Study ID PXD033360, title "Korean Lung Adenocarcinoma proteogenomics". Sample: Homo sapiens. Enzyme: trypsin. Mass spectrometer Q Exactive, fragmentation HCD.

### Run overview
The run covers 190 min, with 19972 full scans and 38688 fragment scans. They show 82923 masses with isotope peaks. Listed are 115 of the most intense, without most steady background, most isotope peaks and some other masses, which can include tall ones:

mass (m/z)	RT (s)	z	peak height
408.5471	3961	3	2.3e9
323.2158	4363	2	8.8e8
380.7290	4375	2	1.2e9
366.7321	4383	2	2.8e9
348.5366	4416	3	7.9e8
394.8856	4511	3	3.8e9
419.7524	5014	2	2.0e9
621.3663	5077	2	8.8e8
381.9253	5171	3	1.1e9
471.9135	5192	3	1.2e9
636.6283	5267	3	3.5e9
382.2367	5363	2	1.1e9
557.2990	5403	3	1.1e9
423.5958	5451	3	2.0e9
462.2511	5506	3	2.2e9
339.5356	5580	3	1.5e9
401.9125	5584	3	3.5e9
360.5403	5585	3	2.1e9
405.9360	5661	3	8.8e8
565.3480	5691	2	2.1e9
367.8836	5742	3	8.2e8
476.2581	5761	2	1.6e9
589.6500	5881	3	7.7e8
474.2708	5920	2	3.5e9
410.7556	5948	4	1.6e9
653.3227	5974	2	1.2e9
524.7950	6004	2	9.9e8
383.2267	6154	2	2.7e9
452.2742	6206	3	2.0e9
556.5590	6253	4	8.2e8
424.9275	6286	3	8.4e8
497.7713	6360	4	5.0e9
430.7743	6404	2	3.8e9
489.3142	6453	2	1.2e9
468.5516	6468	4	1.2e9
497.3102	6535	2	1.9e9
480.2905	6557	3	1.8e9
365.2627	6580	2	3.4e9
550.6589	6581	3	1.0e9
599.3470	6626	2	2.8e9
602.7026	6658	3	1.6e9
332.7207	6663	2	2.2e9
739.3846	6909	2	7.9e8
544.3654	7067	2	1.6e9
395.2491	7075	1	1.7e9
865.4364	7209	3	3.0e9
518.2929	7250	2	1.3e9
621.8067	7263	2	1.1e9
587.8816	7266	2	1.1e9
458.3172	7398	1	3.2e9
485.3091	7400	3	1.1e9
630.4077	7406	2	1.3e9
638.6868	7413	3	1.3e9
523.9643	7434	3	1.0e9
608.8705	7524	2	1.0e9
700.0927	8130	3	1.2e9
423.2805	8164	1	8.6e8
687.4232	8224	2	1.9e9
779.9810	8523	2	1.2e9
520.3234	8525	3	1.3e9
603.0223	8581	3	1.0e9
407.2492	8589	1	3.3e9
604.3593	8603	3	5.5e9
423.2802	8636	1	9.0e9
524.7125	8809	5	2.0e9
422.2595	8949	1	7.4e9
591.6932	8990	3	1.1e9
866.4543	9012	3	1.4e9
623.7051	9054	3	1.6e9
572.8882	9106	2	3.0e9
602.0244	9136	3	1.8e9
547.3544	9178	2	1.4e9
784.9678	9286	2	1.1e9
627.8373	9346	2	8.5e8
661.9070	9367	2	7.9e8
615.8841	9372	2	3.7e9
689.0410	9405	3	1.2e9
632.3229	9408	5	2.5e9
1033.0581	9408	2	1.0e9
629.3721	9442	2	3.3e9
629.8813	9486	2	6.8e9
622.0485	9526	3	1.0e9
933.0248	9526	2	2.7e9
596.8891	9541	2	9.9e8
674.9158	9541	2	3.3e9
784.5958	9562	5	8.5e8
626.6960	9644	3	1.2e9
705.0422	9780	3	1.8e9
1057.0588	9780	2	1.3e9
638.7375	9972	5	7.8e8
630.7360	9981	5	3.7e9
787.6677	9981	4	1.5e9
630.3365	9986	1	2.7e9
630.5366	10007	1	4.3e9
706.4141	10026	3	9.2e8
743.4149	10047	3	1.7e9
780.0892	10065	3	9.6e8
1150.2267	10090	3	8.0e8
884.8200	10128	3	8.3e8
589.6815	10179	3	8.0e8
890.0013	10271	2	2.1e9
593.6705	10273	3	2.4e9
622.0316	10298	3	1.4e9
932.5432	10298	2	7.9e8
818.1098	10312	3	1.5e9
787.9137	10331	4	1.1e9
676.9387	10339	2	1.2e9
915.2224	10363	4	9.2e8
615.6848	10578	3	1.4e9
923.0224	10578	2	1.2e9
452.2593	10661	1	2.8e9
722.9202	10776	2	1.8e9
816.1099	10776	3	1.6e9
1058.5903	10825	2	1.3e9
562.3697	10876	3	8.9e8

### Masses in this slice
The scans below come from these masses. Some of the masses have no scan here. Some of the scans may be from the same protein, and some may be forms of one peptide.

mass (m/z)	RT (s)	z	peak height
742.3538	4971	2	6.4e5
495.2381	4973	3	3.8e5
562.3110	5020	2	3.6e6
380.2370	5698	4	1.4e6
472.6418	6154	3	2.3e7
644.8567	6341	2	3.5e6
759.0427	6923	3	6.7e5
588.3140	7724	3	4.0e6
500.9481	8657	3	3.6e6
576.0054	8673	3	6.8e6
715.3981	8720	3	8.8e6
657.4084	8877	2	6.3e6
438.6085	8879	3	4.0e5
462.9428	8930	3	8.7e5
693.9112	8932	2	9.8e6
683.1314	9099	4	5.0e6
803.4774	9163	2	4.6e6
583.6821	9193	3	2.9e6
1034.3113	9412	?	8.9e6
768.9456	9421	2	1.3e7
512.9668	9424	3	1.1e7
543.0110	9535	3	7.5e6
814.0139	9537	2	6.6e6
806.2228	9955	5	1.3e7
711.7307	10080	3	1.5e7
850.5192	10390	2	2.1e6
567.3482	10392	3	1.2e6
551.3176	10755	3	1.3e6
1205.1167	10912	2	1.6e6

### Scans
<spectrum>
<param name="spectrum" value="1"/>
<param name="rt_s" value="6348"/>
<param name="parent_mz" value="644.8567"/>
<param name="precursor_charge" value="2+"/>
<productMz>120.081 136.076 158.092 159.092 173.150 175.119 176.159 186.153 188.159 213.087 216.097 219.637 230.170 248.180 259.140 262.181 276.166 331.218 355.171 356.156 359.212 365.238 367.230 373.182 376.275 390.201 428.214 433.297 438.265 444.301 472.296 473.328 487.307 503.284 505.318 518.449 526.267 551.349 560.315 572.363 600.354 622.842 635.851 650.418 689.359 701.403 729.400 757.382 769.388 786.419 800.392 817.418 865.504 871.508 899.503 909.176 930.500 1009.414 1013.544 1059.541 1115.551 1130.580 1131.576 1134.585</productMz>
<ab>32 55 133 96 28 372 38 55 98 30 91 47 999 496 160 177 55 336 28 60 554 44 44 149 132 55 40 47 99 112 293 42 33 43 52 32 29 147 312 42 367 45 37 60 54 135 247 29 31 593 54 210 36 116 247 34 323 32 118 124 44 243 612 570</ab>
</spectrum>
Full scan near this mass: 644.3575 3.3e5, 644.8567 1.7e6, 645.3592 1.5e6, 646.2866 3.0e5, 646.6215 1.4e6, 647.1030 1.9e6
Peptide: (tmt)-EIQEGLNTR
Probability correct: 0.99
Source protein: V-type proton ATPase 116 kDa subunit a 2 (ATP6V0A2, Q9Y487)
Peak assignments:
175.119,y1
276.166,y2
560.315,y5
689.359,y6
817.418,y7
930.500,y8
359.212,b1
472.296,b2
600.354,b3
729.400,b4
786.419,b5
899.503,b6
1013.544,b7
158.092,y1-17
259.140,y2-17
373.182,y3-17
800.392,y7-17
769.388,b5-17
331.218,a1
444.301,a2
572.363,a3
701.403,a4
871.508,a6
635.851,parent-18(2+)
216.097,internal NT
428.214,internal IQEG
230.170,whole tag

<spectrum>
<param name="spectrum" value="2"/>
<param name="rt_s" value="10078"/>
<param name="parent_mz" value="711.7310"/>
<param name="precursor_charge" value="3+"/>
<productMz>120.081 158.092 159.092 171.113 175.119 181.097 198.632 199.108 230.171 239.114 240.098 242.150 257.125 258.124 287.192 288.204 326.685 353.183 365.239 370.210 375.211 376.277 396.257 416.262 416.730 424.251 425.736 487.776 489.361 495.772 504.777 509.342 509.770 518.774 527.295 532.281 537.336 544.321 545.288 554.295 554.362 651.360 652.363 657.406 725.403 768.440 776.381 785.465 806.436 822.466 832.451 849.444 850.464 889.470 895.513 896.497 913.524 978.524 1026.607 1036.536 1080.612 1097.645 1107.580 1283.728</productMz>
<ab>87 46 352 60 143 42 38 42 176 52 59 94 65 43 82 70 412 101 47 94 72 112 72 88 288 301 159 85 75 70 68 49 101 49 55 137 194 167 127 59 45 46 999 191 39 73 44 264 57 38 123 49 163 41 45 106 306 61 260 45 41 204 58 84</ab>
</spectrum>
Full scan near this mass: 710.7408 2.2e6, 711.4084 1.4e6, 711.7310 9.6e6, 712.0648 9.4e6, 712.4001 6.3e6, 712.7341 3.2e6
Peptide: (tmt)-GHLDPTWALQQLQQLR
Probability correct: 0.99
Source protein: Epididymis-specific alpha-mannosidase (MAN2B2, Q9Y2E5)
Peak assignments:
175.119,y1
288.204,y2
416.262,y3
544.321,y4
657.406,y5
785.465,y6
913.524,y7
1026.607,y8
1097.645,y9
1283.728,y10
287.192,b1
424.251,b2
537.336,b3
652.363,b4
326.685,b4(2+)
375.211,b5(2+)
850.464,b6
425.736,b6(2+)
1036.536,b7
518.774,b7(2+)
1107.580,b8
554.295,b8(2+)
158.092,y1-17
527.295,y4-17
768.440,y6-17
896.497,y7-17
1080.612,y9-17
832.451,b6-18
416.730,b6-18(2+)
509.770,b7-18(2+)
545.288,b8-18(2+)
396.257,a2
509.342,a3
822.466,a6
171.113,internal PT-28
181.097,internal PT-18
199.108,internal PT
242.150,internal LQ
257.125,internal QQ
258.124,internal WA
370.210,internal LQQ
159.092,Imm-W
230.171,whole tag

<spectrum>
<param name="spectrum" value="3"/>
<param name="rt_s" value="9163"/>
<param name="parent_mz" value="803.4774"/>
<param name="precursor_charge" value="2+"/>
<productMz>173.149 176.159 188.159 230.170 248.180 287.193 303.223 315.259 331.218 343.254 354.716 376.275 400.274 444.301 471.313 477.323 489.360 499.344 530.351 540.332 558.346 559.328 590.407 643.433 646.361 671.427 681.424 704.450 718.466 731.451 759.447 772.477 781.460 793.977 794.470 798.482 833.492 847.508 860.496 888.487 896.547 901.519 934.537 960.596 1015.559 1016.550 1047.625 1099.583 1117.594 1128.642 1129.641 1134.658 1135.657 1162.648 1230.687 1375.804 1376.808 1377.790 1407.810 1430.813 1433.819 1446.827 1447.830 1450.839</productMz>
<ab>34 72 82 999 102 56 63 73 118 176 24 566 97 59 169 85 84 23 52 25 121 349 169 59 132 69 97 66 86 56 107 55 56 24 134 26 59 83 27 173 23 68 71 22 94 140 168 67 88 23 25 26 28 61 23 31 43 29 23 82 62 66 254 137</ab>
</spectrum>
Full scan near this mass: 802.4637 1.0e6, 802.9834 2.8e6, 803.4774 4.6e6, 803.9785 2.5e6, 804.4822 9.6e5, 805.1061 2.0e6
Peptide: (tmt)-TLDSLEQTIK(tmt)
Probability correct: 0.99
Source protein: Sickle tail protein homolog (KIAA1217, Q5T5P2)
Peak assignments:
376.275,y1
489.360,y2
590.407,y3
718.466,y4
847.508,y5
960.596,y6
1047.625,y7
1162.648,y8
331.218,b1
444.301,b2
559.328,b3
646.361,b4
759.447,b5
888.487,b6
1016.550,b7
1117.594,b8
1230.687,b9
1099.583,b8-18
303.223,a1
731.451,a5
860.496,a6
794.470,parent-18(2+)
230.170,whole tag

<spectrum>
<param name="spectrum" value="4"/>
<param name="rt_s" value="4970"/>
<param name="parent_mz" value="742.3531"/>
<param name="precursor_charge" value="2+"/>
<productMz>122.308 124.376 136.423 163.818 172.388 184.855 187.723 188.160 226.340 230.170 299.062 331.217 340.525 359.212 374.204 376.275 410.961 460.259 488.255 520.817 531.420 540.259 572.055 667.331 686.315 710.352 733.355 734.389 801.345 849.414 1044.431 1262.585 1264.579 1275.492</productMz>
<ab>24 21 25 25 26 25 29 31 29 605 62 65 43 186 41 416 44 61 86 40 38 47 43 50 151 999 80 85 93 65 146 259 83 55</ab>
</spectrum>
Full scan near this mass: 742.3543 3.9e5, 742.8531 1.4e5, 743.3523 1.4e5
Peptide: (tmt)-EEM(ox)DDQDK(tmt)
Probability correct: 0.99
Source protein: Thyroid hormone receptor-associated protein 3 (THRAP3, Q9Y2W1)
Peak assignments:
376.275,y1
734.389,y4
849.414,y5
359.212,b1
488.255,b2
686.315,b4-64
801.345,b5-64
1044.431,b7-64
331.217,a1
460.259,a2
710.352,parent-64(2+)
230.170,whole tag

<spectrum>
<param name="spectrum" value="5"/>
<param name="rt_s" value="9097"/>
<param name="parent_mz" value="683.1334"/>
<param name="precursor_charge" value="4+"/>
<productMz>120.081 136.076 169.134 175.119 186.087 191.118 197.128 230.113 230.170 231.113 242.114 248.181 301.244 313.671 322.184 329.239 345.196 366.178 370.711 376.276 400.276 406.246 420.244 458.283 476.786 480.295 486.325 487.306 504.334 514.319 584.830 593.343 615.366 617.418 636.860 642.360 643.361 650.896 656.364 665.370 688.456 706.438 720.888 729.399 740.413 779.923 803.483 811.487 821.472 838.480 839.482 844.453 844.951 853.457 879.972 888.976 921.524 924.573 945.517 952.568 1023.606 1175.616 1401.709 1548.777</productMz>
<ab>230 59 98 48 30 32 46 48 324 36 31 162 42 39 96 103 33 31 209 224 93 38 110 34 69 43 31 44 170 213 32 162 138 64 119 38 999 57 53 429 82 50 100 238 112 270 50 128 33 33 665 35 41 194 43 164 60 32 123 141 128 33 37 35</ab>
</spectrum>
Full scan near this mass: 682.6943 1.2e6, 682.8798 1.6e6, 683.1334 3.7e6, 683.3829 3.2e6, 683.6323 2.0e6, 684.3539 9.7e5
Peptide: (tmt)-VANEPVLAFTQGSPERDALQK(tmt) via the M+1 peak
Probability correct: 0.99
Source protein: Delta-1-pyrroline-5-carboxylate dehydrogenase, mitochondrial (ALDH4A1, P30038)
Peak assignments:
376.276,y1
504.334,y2
617.418,y3
688.456,y4
803.483,y5
480.295,y6(2+)
593.343,y8(2+)
636.860,y9(2+)
665.370,y10(2+)
729.399,y11(2+)
779.923,y12(2+)
853.457,y13(2+)
888.976,y14(2+)
945.517,y15(2+)
329.239,b1
400.276,b2
514.319,b3
643.361,b4
740.413,b5
839.482,b6
952.568,b7
1023.606,b8
487.306,y2-17
584.830,y8-17(2+)
656.364,y10-18(2+)
720.888,y11-17(2+)
844.453,y13-18(2+)
844.951,y13-17(2+)
879.972,y14-18(2+)
821.472,b6-18
301.244,a1
486.325,a3
615.366,a4
811.487,a6
924.573,a7
169.134,internal PV-28
186.087,internal AN
197.128,internal PV
230.113,internal TQ
242.114,internal GSP
120.081,Imm-F
230.170,whole tag

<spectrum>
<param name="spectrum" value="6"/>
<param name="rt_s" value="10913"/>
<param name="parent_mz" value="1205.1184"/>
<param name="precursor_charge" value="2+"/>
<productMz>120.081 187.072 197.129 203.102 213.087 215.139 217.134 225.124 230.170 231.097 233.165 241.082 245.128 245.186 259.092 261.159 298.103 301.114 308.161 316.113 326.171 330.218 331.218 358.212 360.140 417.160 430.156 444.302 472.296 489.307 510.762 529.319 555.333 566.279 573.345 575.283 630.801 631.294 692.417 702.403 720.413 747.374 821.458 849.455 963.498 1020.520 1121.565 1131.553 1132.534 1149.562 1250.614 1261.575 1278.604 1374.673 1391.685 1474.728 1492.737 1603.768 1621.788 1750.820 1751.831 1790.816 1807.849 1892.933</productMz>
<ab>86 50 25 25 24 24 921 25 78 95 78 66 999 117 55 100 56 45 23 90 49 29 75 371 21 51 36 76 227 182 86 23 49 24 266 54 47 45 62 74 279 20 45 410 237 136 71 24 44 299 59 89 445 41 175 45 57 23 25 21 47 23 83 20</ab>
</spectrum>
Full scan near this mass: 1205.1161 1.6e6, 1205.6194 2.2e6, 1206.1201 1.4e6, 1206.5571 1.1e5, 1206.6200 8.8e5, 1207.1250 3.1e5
Peptide: (tmt)-EITFENGEELTEEGLPFLI
Probability correct: 0.99
Source protein: Endoplasmic reticulum resident protein 44 (ERP44, Q9BS26)
Peak assignments:
245.186,y2
489.307,y4
472.296,b2
573.345,b3
720.413,b4
849.455,b5
963.498,b6
1020.520,b7
1149.562,b8
1278.604,b9
1391.685,b10
1492.737,b11
1621.788,b12
1750.820,b13
1807.849,b14
555.333,b3-18
702.403,b4-18
1131.553,b8-18
1132.534,b8-17
1261.575,b9-17
1374.673,b10-17
1474.728,b11-18
1603.768,b12-18
1790.816,b14-17
331.218,a1
444.302,a2
692.417,a4
821.458,a5
1121.565,a8
1250.614,a9
187.072,internal GE
197.129,internal IT-18
203.102,internal TE-28
213.087,internal TE-18
215.139,internal IT
217.134,internal PF-28
231.097,internal TE
233.165,internal FL-28
241.082,internal EE-18
245.128,internal PF
259.092,internal EE
261.159,internal FL
298.103,internal GEE-18
301.114,internal ENG
316.113,internal GEE
358.212,internal LPF
360.140,internal TEE
417.160,internal TEEG
430.156,internal ENGE
120.081,Imm-F
230.170,whole tag

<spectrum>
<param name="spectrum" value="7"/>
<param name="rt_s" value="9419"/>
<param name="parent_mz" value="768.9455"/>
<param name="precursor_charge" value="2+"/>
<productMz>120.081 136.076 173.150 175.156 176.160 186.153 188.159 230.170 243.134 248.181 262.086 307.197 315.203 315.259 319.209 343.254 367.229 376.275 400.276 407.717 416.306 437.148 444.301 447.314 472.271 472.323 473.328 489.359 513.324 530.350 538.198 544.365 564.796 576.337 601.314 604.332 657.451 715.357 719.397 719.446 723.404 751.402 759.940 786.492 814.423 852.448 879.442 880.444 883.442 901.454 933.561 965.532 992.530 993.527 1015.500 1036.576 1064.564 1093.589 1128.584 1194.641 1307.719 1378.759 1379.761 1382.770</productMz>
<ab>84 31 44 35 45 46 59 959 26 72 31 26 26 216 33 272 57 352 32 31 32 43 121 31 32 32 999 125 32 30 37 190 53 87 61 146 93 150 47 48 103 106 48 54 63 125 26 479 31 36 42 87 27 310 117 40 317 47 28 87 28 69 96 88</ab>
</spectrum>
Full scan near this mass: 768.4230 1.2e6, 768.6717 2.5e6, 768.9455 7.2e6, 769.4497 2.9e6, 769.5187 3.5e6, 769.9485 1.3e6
Peptide: (tmt)-LTC(cam)FELAPK(tmt)
Probability correct: 0.99
Source protein: Gamma-interferon-inducible protein 16 (IFI16, Q16666)
Peak assignments:
376.275,y1
473.328,y2
544.365,y3
657.451,y4
786.492,y5
933.561,y6
1093.589,y7
1194.641,y8
343.254,b1
444.301,b2
604.332,b3
751.402,b4
880.444,b5
993.527,b6
1064.564,b7
315.259,a1
416.306,a2
576.337,a3
723.404,a4
852.448,a5
965.532,a6
1036.576,a7
759.940,parent-18(2+)
243.134,internal EL
262.086,internal TC(cam)
437.148,internal C(cam)FE
538.198,internal TC(cam)FE
120.081,Imm-F
230.170,whole tag

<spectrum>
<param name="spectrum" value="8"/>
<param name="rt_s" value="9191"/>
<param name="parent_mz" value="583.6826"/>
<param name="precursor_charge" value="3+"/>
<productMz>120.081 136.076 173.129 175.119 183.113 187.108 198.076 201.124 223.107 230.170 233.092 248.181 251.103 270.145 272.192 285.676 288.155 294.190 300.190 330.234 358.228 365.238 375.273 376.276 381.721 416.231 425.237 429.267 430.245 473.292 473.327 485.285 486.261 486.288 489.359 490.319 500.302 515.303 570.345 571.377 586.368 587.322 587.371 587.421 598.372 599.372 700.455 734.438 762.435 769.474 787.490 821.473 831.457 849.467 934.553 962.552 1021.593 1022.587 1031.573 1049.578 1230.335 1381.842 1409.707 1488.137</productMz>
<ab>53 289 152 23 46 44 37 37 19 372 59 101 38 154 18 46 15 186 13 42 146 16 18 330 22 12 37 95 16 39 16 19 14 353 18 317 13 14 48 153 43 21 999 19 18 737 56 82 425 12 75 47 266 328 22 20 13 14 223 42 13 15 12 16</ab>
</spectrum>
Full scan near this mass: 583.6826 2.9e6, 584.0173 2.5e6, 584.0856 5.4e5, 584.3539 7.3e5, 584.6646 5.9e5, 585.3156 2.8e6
Peptide: (tmt)-QAGLYSISLPNK(tmt)
Probability correct: 0.99
Source protein: Very-long-chain (3R)-3-hydroxyacyl-CoA dehydratase 2 (HACD2, Q6Y1H2)
Peak assignments:
376.276,y1
490.319,y2
587.371,y3
294.190,y3(2+)
700.455,y4
787.490,y5
358.228,b1
429.267,b2
486.288,b3
599.372,b4
762.435,b5
849.467,b6
962.552,b7
1049.578,b8
473.292,y2-17
570.345,y3-17
285.676,y3-17(2+)
769.474,y5-18
831.457,b6-18
1031.573,b8-18
330.234,a1
571.377,a4
734.438,a5
821.473,a6
934.553,a7
1021.593,a8
173.129,internal SI-28
183.113,internal SI-18
201.124,internal SI
223.107,internal YS-28
233.092,internal YS-18
251.103,internal YS
270.145,internal SIS-18
288.155,internal SIS
136.076,Imm-Y
230.170,whole tag

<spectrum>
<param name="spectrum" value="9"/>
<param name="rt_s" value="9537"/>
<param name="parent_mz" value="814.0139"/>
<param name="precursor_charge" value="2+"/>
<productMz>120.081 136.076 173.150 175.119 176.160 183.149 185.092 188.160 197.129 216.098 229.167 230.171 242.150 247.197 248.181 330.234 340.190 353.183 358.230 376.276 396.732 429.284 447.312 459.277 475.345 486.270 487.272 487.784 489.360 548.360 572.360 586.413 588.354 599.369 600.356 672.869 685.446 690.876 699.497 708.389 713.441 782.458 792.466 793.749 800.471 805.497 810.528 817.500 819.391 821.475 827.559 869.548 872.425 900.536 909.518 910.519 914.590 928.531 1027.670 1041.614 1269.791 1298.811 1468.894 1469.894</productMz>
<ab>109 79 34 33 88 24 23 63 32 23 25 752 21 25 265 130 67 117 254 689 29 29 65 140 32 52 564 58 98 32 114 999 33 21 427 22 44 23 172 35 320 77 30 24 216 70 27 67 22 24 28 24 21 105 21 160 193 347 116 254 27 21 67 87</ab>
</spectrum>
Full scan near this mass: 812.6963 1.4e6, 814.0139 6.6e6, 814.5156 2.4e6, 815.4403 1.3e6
Peptide: (tmt)-QEILSQLPIK(tmt)
Probability correct: 0.99
Source protein: Glutaredoxin-1 (GLRX, P35754)
Peak assignments:
376.276,y1
489.360,y2
586.413,y3
699.497,y4
827.559,y5
914.590,y6
1027.670,y7
1269.791,y9
358.230,b1
487.272,b2
600.356,b3
713.441,b4
800.471,b5
928.531,b6
1041.614,b7
810.528,y5-17
782.458,b5-18
910.519,b6-18
330.234,a1
459.277,a2
572.360,a3
685.446,a4
900.536,a6
805.497,parent-17(2+)
216.098,internal SQ
242.150,internal QL
230.171,whole tag

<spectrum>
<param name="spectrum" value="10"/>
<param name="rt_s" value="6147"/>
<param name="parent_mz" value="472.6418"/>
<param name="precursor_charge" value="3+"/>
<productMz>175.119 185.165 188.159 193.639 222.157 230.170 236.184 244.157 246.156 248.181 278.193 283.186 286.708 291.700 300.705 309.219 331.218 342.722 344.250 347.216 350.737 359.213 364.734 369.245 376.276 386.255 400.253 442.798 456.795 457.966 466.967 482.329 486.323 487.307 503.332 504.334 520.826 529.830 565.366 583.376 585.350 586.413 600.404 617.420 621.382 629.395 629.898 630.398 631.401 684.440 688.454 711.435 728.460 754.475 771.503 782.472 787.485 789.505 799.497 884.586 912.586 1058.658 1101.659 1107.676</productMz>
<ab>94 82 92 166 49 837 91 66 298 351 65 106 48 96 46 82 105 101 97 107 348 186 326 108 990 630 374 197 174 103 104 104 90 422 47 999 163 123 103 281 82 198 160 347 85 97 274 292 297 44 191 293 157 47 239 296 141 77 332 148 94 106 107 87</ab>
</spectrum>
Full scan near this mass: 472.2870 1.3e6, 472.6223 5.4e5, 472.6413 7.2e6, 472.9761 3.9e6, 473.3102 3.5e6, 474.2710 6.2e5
Peptide: (tmt)-RLTQAIQK(tmt)
Probability correct: 0.99
Source protein: Small ribosomal subunit protein mS40 (MRPS18B, Q9Y676)
Peak assignments:
376.276,y1
504.334,y2
617.420,y3
688.454,y4
193.639,b1(2+)
600.404,b3
300.705,b3(2+)
728.460,b4
364.734,b4(2+)
799.497,b5
400.253,b5(2+)
912.586,b6
456.795,b6(2+)
520.826,b7(2+)
486.323,y2-18
487.307,y2-17
244.157,y2-17(2+)
482.329,b2-17
583.376,b3-17
291.700,b3-18(2+)
711.435,b4-17
782.472,b5-17
771.503,a5
884.586,a6
466.967,parent-17(3+)
230.170,whole tag

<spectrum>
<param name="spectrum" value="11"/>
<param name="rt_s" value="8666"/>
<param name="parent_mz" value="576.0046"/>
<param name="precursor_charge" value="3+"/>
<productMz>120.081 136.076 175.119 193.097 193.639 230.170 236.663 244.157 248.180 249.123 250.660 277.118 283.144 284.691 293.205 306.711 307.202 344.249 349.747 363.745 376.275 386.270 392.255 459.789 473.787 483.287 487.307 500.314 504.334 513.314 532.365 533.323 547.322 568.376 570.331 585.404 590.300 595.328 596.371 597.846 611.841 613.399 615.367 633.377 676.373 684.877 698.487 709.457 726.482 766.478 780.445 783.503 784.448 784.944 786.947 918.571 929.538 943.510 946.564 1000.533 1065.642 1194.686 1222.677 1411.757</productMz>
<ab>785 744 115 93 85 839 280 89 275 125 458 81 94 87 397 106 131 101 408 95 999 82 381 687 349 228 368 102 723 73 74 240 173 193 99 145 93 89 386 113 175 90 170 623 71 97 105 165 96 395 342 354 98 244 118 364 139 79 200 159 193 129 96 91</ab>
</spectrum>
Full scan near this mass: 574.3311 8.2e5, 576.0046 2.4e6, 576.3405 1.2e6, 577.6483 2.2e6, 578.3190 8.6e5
Peptide: (tmt)-RNIIGYFEQK(tmt)
Probability correct: 0.99
Source protein: Endoplasmic reticulum resident protein 44 (ERP44, Q9BS26)
Peak assignments:
376.275,y1
504.334,y2
633.377,y3
780.445,y4
943.510,y5
1000.533,y6
386.270,b1
193.639,b1(2+)
500.314,b2
250.660,b2(2+)
613.399,b3
307.202,b3(2+)
726.482,b4
363.745,b4(2+)
783.503,b5
392.255,b5(2+)
946.564,b6
473.787,b6(2+)
547.322,b7(2+)
1222.677,b8
611.841,b8(2+)
487.307,y2-17
244.157,y2-17(2+)
615.367,y3-18
483.287,b2-17
596.371,b3-17
709.457,b4-17
766.478,b5-17
929.538,b6-17
585.404,a3
698.487,a4
918.571,a6
1194.686,a8
570.331,parent-17(3+)
249.123,internal FE-28
277.118,internal FE
120.081,Imm-F
136.076,Imm-Y
230.170,whole tag

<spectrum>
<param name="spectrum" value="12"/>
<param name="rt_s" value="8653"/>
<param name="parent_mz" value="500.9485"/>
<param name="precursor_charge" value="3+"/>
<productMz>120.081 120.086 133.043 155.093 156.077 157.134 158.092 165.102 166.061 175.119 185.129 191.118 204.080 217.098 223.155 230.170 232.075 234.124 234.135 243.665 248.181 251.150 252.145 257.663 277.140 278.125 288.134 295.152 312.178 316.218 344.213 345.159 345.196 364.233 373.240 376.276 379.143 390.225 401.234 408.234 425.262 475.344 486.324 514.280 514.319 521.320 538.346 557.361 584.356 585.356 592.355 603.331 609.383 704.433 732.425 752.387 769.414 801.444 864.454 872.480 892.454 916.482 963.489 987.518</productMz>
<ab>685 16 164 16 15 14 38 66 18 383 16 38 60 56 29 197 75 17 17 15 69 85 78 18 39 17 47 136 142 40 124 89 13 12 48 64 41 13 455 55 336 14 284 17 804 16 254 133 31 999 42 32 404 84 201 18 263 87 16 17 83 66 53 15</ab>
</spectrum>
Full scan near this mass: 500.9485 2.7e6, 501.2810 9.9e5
Peptide: (tmt)-NGLAFC(cam)AILHR
Probability correct: 0.99
Source protein: EH domain-binding protein 1-like protein 1 (EHBP1L1, Q8N3D4)
Peak assignments:
175.119,y1
312.178,y2
425.262,y3
538.346,y4
609.383,y5
769.414,y6
916.482,y7
987.518,y8
344.213,b1
401.234,b2
514.319,b3
585.356,b4
732.425,b5
892.454,b6
963.489,b7
158.092,y1-17
295.152,y2-17
408.234,y3-17
521.320,y4-17
592.355,y5-17
752.387,y6-17
316.218,a1
373.240,a2
486.324,a3
557.361,a4
704.433,a5
864.454,a6
157.134,internal LA-28
185.129,internal LA
204.080,internal C(cam)A-28
223.155,internal LH-28
232.075,internal C(cam)A
251.150,internal LH
345.159,internal C(cam)AI
364.233,internal ILH
379.143,internal AFC(cam)
120.081,Imm-F
133.043,Imm-C(cam)
230.170,whole tag

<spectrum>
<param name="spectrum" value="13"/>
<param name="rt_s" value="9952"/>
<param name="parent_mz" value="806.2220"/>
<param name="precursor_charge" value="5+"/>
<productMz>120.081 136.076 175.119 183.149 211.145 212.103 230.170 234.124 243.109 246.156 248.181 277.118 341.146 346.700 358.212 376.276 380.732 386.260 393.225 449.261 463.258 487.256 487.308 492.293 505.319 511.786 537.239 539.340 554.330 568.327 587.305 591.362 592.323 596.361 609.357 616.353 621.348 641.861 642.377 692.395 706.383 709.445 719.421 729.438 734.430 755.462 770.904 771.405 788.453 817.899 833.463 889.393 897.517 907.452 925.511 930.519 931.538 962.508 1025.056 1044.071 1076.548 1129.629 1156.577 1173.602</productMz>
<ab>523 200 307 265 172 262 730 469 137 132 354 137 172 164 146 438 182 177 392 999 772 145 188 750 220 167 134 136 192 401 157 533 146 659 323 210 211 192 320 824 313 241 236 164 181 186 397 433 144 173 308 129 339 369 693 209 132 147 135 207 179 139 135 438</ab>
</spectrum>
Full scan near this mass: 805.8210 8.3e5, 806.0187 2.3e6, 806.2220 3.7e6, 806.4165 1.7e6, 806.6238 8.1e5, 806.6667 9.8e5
Peptide: (tmt)-FSQM(ox)LHPIFEEASDVIK(tmt)EEFPNENQVVFAR via the M+2 peak
Probability correct: 0.80
Alternative assignments: (tmt)-FSQMLHP(ox)IFEEASDVIK(tmt)EEFPNENQVVFAR via the M+2 peak (0.10)
Source protein: Endoplasmic reticulum resident protein 44 (ERP44, Q9BS26)
Peak assignments for the leading candidate:
175.119,y1
246.156,y2
393.225,y3
492.293,y4
591.362,y5
719.421,y6
833.463,y7
962.508,y8
1076.548,y9
1173.602,y10
587.305,y10(2+)
1025.056,y15(2+)
1156.577,y10-17
788.453,b5-64
925.511,b6-64
341.146,internal PNE
358.212,internal PIF
487.256,internal PIFE
616.353,internal K(tmt)EE
729.438,internal IK(tmt)EE
120.081,Imm-F
230.170,whole tag

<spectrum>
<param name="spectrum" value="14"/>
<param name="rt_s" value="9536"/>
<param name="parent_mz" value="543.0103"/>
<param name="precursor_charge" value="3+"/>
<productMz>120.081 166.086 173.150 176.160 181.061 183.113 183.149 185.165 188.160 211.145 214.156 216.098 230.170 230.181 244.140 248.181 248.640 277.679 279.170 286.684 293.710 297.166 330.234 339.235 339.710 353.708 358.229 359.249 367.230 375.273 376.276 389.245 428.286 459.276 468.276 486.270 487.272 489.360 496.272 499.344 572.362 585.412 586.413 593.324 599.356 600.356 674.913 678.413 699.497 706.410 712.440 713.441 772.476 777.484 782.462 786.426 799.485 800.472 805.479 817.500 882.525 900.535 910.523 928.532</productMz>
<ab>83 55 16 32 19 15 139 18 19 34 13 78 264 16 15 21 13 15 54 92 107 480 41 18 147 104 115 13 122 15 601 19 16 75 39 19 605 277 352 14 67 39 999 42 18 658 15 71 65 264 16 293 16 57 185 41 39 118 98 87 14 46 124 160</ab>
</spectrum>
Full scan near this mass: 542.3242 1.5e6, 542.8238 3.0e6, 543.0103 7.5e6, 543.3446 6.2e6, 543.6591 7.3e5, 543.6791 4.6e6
Same neutral mass as scan 9, in a different charge state and at about the same time. The peaks in common include scan 9's b3, b4, b5, b6, y1, y2, y3 and y4.
Peptide: (tmt)-QEILSQLPIK(tmt)
Probability correct: 0.99
Source protein: Glutaredoxin-1 (GLRX, P35754)
Peak assignments:
376.276,y1
489.360,y2
586.413,y3
293.710,y3(2+)
699.497,y4
358.229,b1
487.272,b2
600.356,b3
713.441,b4
800.472,b5
928.532,b6
359.249,y1-17
782.462,b5-18
910.523,b6-18
330.234,a1
459.276,a2
572.362,a3
772.476,a5
900.535,a6
183.149,internal LP-28
211.145,internal LP
216.098,internal SQ
230.170,whole tag

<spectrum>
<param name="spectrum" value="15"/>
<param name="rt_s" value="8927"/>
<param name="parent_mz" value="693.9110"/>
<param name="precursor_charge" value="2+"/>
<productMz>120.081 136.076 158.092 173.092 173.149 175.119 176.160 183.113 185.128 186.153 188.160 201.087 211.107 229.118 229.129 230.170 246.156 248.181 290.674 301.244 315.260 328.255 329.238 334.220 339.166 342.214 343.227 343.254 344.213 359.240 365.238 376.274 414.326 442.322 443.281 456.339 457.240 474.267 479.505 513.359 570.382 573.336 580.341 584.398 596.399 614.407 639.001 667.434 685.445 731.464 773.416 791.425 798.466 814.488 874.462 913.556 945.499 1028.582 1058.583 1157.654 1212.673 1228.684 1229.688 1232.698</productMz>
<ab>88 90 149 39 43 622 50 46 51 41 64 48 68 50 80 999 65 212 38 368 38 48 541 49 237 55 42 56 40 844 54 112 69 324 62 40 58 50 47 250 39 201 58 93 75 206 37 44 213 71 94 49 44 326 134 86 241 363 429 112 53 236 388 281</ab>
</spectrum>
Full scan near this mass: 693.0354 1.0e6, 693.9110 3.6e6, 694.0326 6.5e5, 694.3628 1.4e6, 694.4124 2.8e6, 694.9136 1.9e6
Peptide: (tmt)-VLATAEVDLAR
Probability correct: 0.99
Source protein: EH domain-binding protein 1-like protein 1 (EHBP1L1, Q8N3D4)
Peak assignments:
175.119,y1
246.156,y2
359.240,y3
474.267,y4
573.336,y5
773.416,y7
874.462,y8
945.499,y9
1058.583,y10
329.238,b1
442.322,b2
513.359,b3
614.407,b4
685.445,b5
814.488,b6
913.556,b7
1028.582,b8
158.092,y1-17
229.129,y2-17
342.214,y3-17
457.240,y4-17
596.399,b4-18
667.434,b5-18
301.244,a1
414.326,a2
173.092,internal AT
185.128,internal LA
201.087,internal AE
211.107,internal EV-18
229.118,internal EV
230.170,whole tag

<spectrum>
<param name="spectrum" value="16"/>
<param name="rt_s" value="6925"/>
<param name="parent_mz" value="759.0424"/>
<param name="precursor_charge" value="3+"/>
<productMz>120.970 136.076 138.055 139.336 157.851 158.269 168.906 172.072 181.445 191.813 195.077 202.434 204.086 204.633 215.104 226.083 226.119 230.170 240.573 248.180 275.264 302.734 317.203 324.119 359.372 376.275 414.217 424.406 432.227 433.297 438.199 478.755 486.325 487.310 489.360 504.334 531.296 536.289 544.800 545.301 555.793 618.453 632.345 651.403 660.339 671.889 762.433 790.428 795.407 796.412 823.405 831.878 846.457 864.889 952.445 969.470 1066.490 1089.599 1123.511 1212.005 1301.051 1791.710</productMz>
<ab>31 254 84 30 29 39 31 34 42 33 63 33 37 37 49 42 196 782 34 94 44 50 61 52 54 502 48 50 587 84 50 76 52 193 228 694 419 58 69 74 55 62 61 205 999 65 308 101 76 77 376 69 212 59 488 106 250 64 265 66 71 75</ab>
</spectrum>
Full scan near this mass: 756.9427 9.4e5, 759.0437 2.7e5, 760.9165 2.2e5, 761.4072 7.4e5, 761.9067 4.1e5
Peptide: (tmt)-SDVEYENGPQM(ox)EFQK(tmt)
Probability correct: 0.90
Source protein: Sickle tail protein homolog (KIAA1217, Q5T5P2)
Peak assignments:
376.275,y1
504.334,y2
651.403,y3
317.203,b1
432.227,b2
531.296,b3
660.339,b4
823.405,b5
952.445,b6
1066.490,b7
1123.511,b8
486.325,y2-18
487.310,y2-17
762.433,y4-18
414.217,b2-18
632.345,a4
795.407,a5
172.072,internal NG
215.104,internal DV
226.119,internal PQ
136.076,Imm-Y
230.170,whole tag
796.412,a5 iso1

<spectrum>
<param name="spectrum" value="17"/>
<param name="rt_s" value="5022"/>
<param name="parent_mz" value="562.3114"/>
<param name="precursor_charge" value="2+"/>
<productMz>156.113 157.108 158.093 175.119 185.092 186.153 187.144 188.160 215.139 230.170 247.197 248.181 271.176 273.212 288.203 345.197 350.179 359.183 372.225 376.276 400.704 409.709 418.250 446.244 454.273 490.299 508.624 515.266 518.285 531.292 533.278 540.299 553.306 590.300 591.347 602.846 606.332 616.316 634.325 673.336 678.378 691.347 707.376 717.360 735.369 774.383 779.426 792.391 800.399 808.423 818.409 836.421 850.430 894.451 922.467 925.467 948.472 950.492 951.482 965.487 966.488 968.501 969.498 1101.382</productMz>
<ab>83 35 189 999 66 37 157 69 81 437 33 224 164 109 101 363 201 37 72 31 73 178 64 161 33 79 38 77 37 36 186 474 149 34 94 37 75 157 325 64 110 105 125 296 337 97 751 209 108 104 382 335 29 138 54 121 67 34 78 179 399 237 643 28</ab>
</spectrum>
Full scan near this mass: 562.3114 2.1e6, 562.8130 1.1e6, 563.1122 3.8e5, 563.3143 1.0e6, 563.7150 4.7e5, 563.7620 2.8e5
Peptide: (tmt)-DTSTTTIR
Probability correct: 0.99
Source protein: UPF0489 protein C5orf22 (C5orf22, Q49AR2)
Peak assignments:
175.119,y1
288.203,y2
490.299,y4
591.347,y5
678.378,y6
779.426,y7
345.197,b1
446.244,b2
533.278,b3
634.325,b4
735.369,b5
836.421,b6
157.108,y1-18
158.093,y1-17
271.176,y2-17
372.225,y3-17
515.266,b3-18
616.316,b4-18
717.360,b5-18
818.409,b6-18
418.250,a2
606.332,a4
707.376,a5
808.423,a6
553.306,parent-18(2+)
187.144,internal TI-28
215.139,internal TI
230.170,whole tag

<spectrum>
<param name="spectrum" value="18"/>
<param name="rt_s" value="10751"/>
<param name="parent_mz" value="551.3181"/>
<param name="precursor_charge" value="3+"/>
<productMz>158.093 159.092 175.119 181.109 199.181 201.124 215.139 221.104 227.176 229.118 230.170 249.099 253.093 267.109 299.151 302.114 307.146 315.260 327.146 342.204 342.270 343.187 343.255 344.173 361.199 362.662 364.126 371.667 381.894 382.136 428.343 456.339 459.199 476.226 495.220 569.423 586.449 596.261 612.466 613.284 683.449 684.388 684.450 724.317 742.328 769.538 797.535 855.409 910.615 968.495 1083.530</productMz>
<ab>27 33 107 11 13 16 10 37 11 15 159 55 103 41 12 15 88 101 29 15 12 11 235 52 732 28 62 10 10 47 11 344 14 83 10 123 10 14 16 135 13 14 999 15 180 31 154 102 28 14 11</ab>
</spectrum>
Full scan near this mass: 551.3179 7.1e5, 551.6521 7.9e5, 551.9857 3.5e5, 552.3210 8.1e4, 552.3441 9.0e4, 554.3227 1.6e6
Peptide: (tmt)-ILLDILEHDWR
Probability correct: 0.99
Source protein: Caspase recruitment domain-containing protein 10 (CARD10, Q9BWT7)
Peak assignments:
175.119,y1
361.199,y2
476.226,y3
613.284,y4
307.146,y4(2+)
742.328,y5
371.667,y5(2+)
855.409,y6
968.495,y7
1083.530,y8
343.255,b1
456.339,b2
569.423,b3
684.450,b4
797.535,b5
910.615,b6
158.093,y1-17
343.187,y2-18
344.173,y2-17
459.199,y3-17
596.261,y4-17
724.317,y5-18
362.662,y5-18(2+)
315.260,a1
428.343,a2
769.538,a5
199.181,internal LL-28
201.124,internal LD-28
227.176,internal LL
229.118,internal LD
249.099,internal EH-18
253.093,internal HD
267.109,internal EH
302.114,internal DW
342.204,internal LLD
364.126,internal EHD-18
382.136,internal EHD
495.220,internal LEHD
159.092,Imm-W
230.170,whole tag

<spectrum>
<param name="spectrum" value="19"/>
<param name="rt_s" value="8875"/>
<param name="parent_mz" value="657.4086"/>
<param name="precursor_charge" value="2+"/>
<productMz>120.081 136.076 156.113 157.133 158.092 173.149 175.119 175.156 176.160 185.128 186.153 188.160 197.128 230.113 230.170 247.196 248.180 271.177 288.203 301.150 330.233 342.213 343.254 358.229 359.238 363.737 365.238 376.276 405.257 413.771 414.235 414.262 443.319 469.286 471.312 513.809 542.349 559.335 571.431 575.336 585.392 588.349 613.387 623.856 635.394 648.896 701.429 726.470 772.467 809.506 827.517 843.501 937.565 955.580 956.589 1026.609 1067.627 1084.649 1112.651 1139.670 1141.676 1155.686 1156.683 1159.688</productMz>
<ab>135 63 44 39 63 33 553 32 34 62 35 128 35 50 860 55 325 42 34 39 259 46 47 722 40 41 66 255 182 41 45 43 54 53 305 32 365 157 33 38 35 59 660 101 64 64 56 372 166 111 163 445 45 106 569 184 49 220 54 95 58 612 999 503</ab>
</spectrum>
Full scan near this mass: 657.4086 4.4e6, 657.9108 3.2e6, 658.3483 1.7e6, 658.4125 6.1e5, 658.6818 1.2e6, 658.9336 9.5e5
Peptide: (tmt)-QLAALTQAIR
Probability correct: 0.99
Source protein: Sickle tail protein homolog (KIAA1217, Q5T5P2)
Peak assignments:
175.119,y1
288.203,y2
359.238,y3
588.349,y5
701.429,y6
772.467,y7
843.501,y8
956.589,y9
358.229,b1
471.312,b2
542.349,b3
613.387,b4
726.470,b5
827.517,b6
955.580,b7
1026.609,b8
158.092,y1-17
271.177,y2-17
342.213,y3-17
469.286,y4-18
809.506,b6-18
937.565,b7-18
330.233,a1
443.319,a2
585.392,a4
648.896,parent-17(2+)
157.133,internal LA-28
185.128,internal LA
230.113,internal TQ
301.150,internal TQA
414.235,internal ALTQ
230.170,whole tag

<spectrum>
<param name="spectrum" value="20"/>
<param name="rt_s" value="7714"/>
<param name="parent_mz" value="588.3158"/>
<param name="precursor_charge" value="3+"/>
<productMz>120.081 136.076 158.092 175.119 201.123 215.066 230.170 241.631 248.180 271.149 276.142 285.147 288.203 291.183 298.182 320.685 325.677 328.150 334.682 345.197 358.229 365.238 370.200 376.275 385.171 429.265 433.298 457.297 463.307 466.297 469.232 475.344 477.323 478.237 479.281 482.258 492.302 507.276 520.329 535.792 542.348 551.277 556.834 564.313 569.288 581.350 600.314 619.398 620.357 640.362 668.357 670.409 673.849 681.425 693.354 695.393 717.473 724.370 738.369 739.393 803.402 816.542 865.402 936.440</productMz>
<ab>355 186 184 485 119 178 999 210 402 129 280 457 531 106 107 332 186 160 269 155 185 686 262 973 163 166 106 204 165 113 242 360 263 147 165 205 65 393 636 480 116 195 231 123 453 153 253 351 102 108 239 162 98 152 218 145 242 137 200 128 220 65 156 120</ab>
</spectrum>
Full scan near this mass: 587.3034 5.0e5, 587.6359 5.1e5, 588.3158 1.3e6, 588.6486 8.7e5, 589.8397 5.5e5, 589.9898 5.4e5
Peptide: (tmt)-QALREAGDEFELR
Probability correct: 0.99
Source protein: Bcl-2-like protein 1 (BCL2L1, Q07817)
Peak assignments:
175.119,y1
288.203,y2
564.313,y4
693.354,y5
865.402,y7
936.440,y8
358.229,b1
429.265,b2
542.348,b3
535.792,b8(2+)
600.314,b9(2+)
673.849,b10(2+)
738.369,b11(2+)
158.092,y1-17
681.425,b4-17
120.081,Imm-F
230.170,whole tag

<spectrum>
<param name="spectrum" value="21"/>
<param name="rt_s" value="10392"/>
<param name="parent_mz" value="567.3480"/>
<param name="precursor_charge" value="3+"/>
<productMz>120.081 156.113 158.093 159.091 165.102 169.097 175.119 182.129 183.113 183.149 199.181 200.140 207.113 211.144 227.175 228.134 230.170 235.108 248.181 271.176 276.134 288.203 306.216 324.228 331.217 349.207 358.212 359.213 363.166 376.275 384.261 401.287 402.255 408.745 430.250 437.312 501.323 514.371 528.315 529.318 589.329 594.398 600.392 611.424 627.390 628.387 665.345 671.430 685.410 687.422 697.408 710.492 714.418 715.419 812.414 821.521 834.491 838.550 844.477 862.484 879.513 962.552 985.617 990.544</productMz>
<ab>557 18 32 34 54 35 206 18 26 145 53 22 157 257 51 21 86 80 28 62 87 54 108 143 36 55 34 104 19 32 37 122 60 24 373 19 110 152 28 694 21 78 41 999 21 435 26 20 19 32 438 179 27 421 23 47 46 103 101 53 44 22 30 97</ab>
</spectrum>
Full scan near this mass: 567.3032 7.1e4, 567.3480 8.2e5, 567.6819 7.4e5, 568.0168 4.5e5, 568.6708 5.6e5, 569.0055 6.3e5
Peptide: (tmt)-EAVVSFQVPLILR
Probability correct: 0.99
Source protein: SID1 transmembrane family member 2 (SIDT2, Q8NBJ9)
Peak assignments:
175.119,y1
288.203,y2
401.287,y3
514.371,y4
611.424,y5
306.216,y5(2+)
710.492,y6
838.550,y7
985.617,y8
359.213,b1
430.250,b2
529.318,b3
628.387,b4
715.419,b5
862.484,b6
990.544,b7
158.093,y1-17
271.176,y2-17
384.261,y3-17
594.398,y5-17
821.521,y7-17
528.315,y9-17(2+)
627.390,y11-17(2+)
697.408,b5-18
844.477,b6-18
331.217,a1
402.255,a2
501.323,a3
600.392,a4
687.422,a5
834.491,a6
962.552,a7
183.149,internal PL-28
199.181,internal LI-28
200.140,internal QV-28
207.113,internal SF-28
211.144,internal PL
227.175,internal LI
228.134,internal QV
235.108,internal SF
276.134,internal FQ
324.228,internal PLI
363.166,internal SFQ
437.312,internal PLIL
120.081,Imm-F
230.170,whole tag

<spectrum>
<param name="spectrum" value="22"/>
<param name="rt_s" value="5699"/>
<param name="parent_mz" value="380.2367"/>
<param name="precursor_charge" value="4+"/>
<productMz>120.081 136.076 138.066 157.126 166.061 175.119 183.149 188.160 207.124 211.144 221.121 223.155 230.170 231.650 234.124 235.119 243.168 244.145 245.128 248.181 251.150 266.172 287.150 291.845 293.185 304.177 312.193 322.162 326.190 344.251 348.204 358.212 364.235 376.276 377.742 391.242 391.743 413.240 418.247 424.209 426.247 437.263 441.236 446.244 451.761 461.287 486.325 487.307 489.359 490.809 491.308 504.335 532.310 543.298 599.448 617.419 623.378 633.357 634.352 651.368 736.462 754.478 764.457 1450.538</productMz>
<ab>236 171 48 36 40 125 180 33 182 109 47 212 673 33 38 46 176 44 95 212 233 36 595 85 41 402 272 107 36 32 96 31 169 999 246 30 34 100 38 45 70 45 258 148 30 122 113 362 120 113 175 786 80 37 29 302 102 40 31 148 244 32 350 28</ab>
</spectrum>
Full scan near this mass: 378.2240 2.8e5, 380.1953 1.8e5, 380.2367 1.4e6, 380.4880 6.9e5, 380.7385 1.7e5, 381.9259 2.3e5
Peptide: FRHPLLHIQK(tmt)
Probability correct: 0.99
Source protein: Endoplasmic reticulum resident protein 44 (ERP44, Q9BS26)
Peak assignments:
376.276,y1
504.335,y2
617.419,y3
754.478,y4
377.742,y4(2+)
304.177,b2
441.236,b3
221.121,b3(2+)
651.368,b5
326.190,b5(2+)
764.457,b6
486.325,y2-18
487.307,y2-17
736.462,y4-18
287.150,b2-17
424.209,b3-17
633.357,b5-18
634.352,b5-17
413.240,a3
623.378,a5
183.149,internal PL-28
207.124,internal HP-28
211.144,internal PL
223.155,internal LH-28
235.119,internal HP
251.150,internal LH
348.204,internal HPL
364.235,internal LLH
461.287,internal HPLL
120.081,Imm-F
230.170,whole tag

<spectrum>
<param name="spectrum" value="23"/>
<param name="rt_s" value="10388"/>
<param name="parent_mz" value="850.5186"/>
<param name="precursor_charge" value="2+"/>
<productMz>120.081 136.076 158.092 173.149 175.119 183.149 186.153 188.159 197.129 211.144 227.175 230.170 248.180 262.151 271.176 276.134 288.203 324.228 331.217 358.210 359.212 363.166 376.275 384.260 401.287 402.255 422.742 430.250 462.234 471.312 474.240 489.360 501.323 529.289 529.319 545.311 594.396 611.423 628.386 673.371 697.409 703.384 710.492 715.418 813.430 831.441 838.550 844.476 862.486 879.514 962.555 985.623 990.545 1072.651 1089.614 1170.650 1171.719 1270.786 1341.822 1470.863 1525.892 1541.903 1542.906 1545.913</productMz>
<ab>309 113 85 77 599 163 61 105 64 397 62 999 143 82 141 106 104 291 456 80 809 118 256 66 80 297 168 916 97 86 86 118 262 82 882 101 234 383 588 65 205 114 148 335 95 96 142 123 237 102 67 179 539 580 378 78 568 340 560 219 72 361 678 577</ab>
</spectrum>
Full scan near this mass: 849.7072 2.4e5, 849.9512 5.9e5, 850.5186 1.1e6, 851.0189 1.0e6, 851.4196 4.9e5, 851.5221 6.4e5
The same neutral mass as scan 21, at another charge and at about the same time. Recurring here: that scan's b7, y1, y2, y3, y5, y6, y7 and y8.
Peptide: (tmt)-EAVVSFQVPLILR
Probability correct: 0.99
Source protein: SID1 transmembrane family member 2 (SIDT2, Q8NBJ9)
Peak assignments:
175.119,y1
288.203,y2
401.287,y3
611.423,y5
710.492,y6
838.550,y7
985.623,y8
1072.651,y9
1171.719,y10
1270.786,y11
1341.822,y12
359.212,b1
430.250,b2
529.319,b3
628.386,b4
715.418,b5
862.486,b6
990.545,b7
1089.614,b8
158.092,y1-17
271.176,y2-17
384.260,y3-17
594.396,y5-17
697.409,b5-18
844.476,b6-18
331.217,a1
402.255,a2
501.323,a3
962.555,a7
183.149,internal PL-28
197.129,internal VP
211.144,internal PL
227.175,internal LI
276.134,internal FQ
324.228,internal PLI
363.166,internal SFQ
462.234,internal VSFQ
120.081,Imm-F
230.170,whole tag

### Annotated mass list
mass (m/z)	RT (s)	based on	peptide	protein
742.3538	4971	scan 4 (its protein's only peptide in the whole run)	(tmt)-EEM(ox)DDQDK(tmt)	THRAP3 (rests on one peptide)
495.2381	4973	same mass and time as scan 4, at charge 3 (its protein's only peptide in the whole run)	(tmt)-EEM(ox)DDQDK(tmt)	THRAP3 (rests on one peptide)
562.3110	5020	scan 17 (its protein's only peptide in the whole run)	(tmt)-DTSTTTIR	C5orf22 (rests on one peptide)
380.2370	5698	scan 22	FRHPLLHIQK(tmt)	ERP44
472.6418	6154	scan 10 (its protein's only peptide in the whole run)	(tmt)-RLTQAIQK(tmt)	MRPS18B (rests on one peptide)
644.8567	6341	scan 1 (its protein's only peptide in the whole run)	(tmt)-EIQEGLNTR	ATP6V0A2 (rests on one peptide)
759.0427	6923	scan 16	(tmt)-SDVEYENGPQM(ox)EFQK(tmt)	KIAA1217
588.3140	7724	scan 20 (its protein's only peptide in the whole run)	(tmt)-QALREAGDEFELR	BCL2L1 (rests on one peptide)
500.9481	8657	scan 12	(tmt)-NGLAFC(cam)AILHR	EHBP1L1
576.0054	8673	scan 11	(tmt)-RNIIGYFEQK(tmt)	ERP44
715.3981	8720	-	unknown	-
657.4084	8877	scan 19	(tmt)-QLAALTQAIR	KIAA1217
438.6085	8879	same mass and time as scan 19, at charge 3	(tmt)-QLAALTQAIR	KIAA1217
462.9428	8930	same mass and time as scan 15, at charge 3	(tmt)-VLATAEVDLAR	EHBP1L1
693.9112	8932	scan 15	(tmt)-VLATAEVDLAR	EHBP1L1
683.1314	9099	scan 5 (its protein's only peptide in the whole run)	(tmt)-VANEPVLAFTQGSPERDALQK(tmt) via the M+1 peak	ALDH4A1 (rests on one peptide)
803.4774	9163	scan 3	(tmt)-TLDSLEQTIK(tmt)	KIAA1217
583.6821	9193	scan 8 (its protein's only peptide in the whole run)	(tmt)-QAGLYSISLPNK(tmt)	HACD2 (rests on one peptide)
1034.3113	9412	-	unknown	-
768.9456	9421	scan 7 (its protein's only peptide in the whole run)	(tmt)-LTC(cam)FELAPK(tmt)	IFI16 (rests on one peptide)
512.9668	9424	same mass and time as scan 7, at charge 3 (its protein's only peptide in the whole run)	(tmt)-LTC(cam)FELAPK(tmt)	IFI16 (rests on one peptide)
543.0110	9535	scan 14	(tmt)-QEILSQLPIK(tmt)	GLRX
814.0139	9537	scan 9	(tmt)-QEILSQLPIK(tmt)	GLRX
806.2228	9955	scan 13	(tmt)-FSQM(ox)LHPIFEEASDVIK(tmt)EEFPNENQVVFAR via the M+2 peak (site uncertain)	ERP44
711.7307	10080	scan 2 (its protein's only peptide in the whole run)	(tmt)-GHLDPTWALQQLQQLR	MAN2B2 (rests on one peptide)
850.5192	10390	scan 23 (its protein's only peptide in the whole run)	(tmt)-EAVVSFQVPLILR	SIDT2 (rests on one peptide)
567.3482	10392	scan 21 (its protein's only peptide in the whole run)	(tmt)-EAVVSFQVPLILR	SIDT2 (rests on one peptide)
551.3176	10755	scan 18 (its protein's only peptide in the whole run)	(tmt)-ILLDILEHDWR	CARD10 (rests on one peptide)
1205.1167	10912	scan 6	(tmt)-EITFENGEELTEEGLPFLI	ERP44

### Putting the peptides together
- Scans 3, 16 and 19: 3 peptides of Sickle tail protein homolog (KIAA1217, Q5T5P2). These scans cover residues 1190-1204, 1581-1590 and 1665-1674 of its 1943 residues.
- Scans 6, 11, 13 and 22: 4 peptides of Endoplasmic reticulum resident protein 44 (ERP44, Q9BS26). These scans cover residues 60-89, 161-170, 247-265 and 304-313 of its 406 residues.
- Scans 12 and 15: 2 peptides of EH domain-binding protein 1-like protein 1 (EHBP1L1, Q8N3D4). These scans cover residues 112-122 and 1068-1078 of its 1523 residues.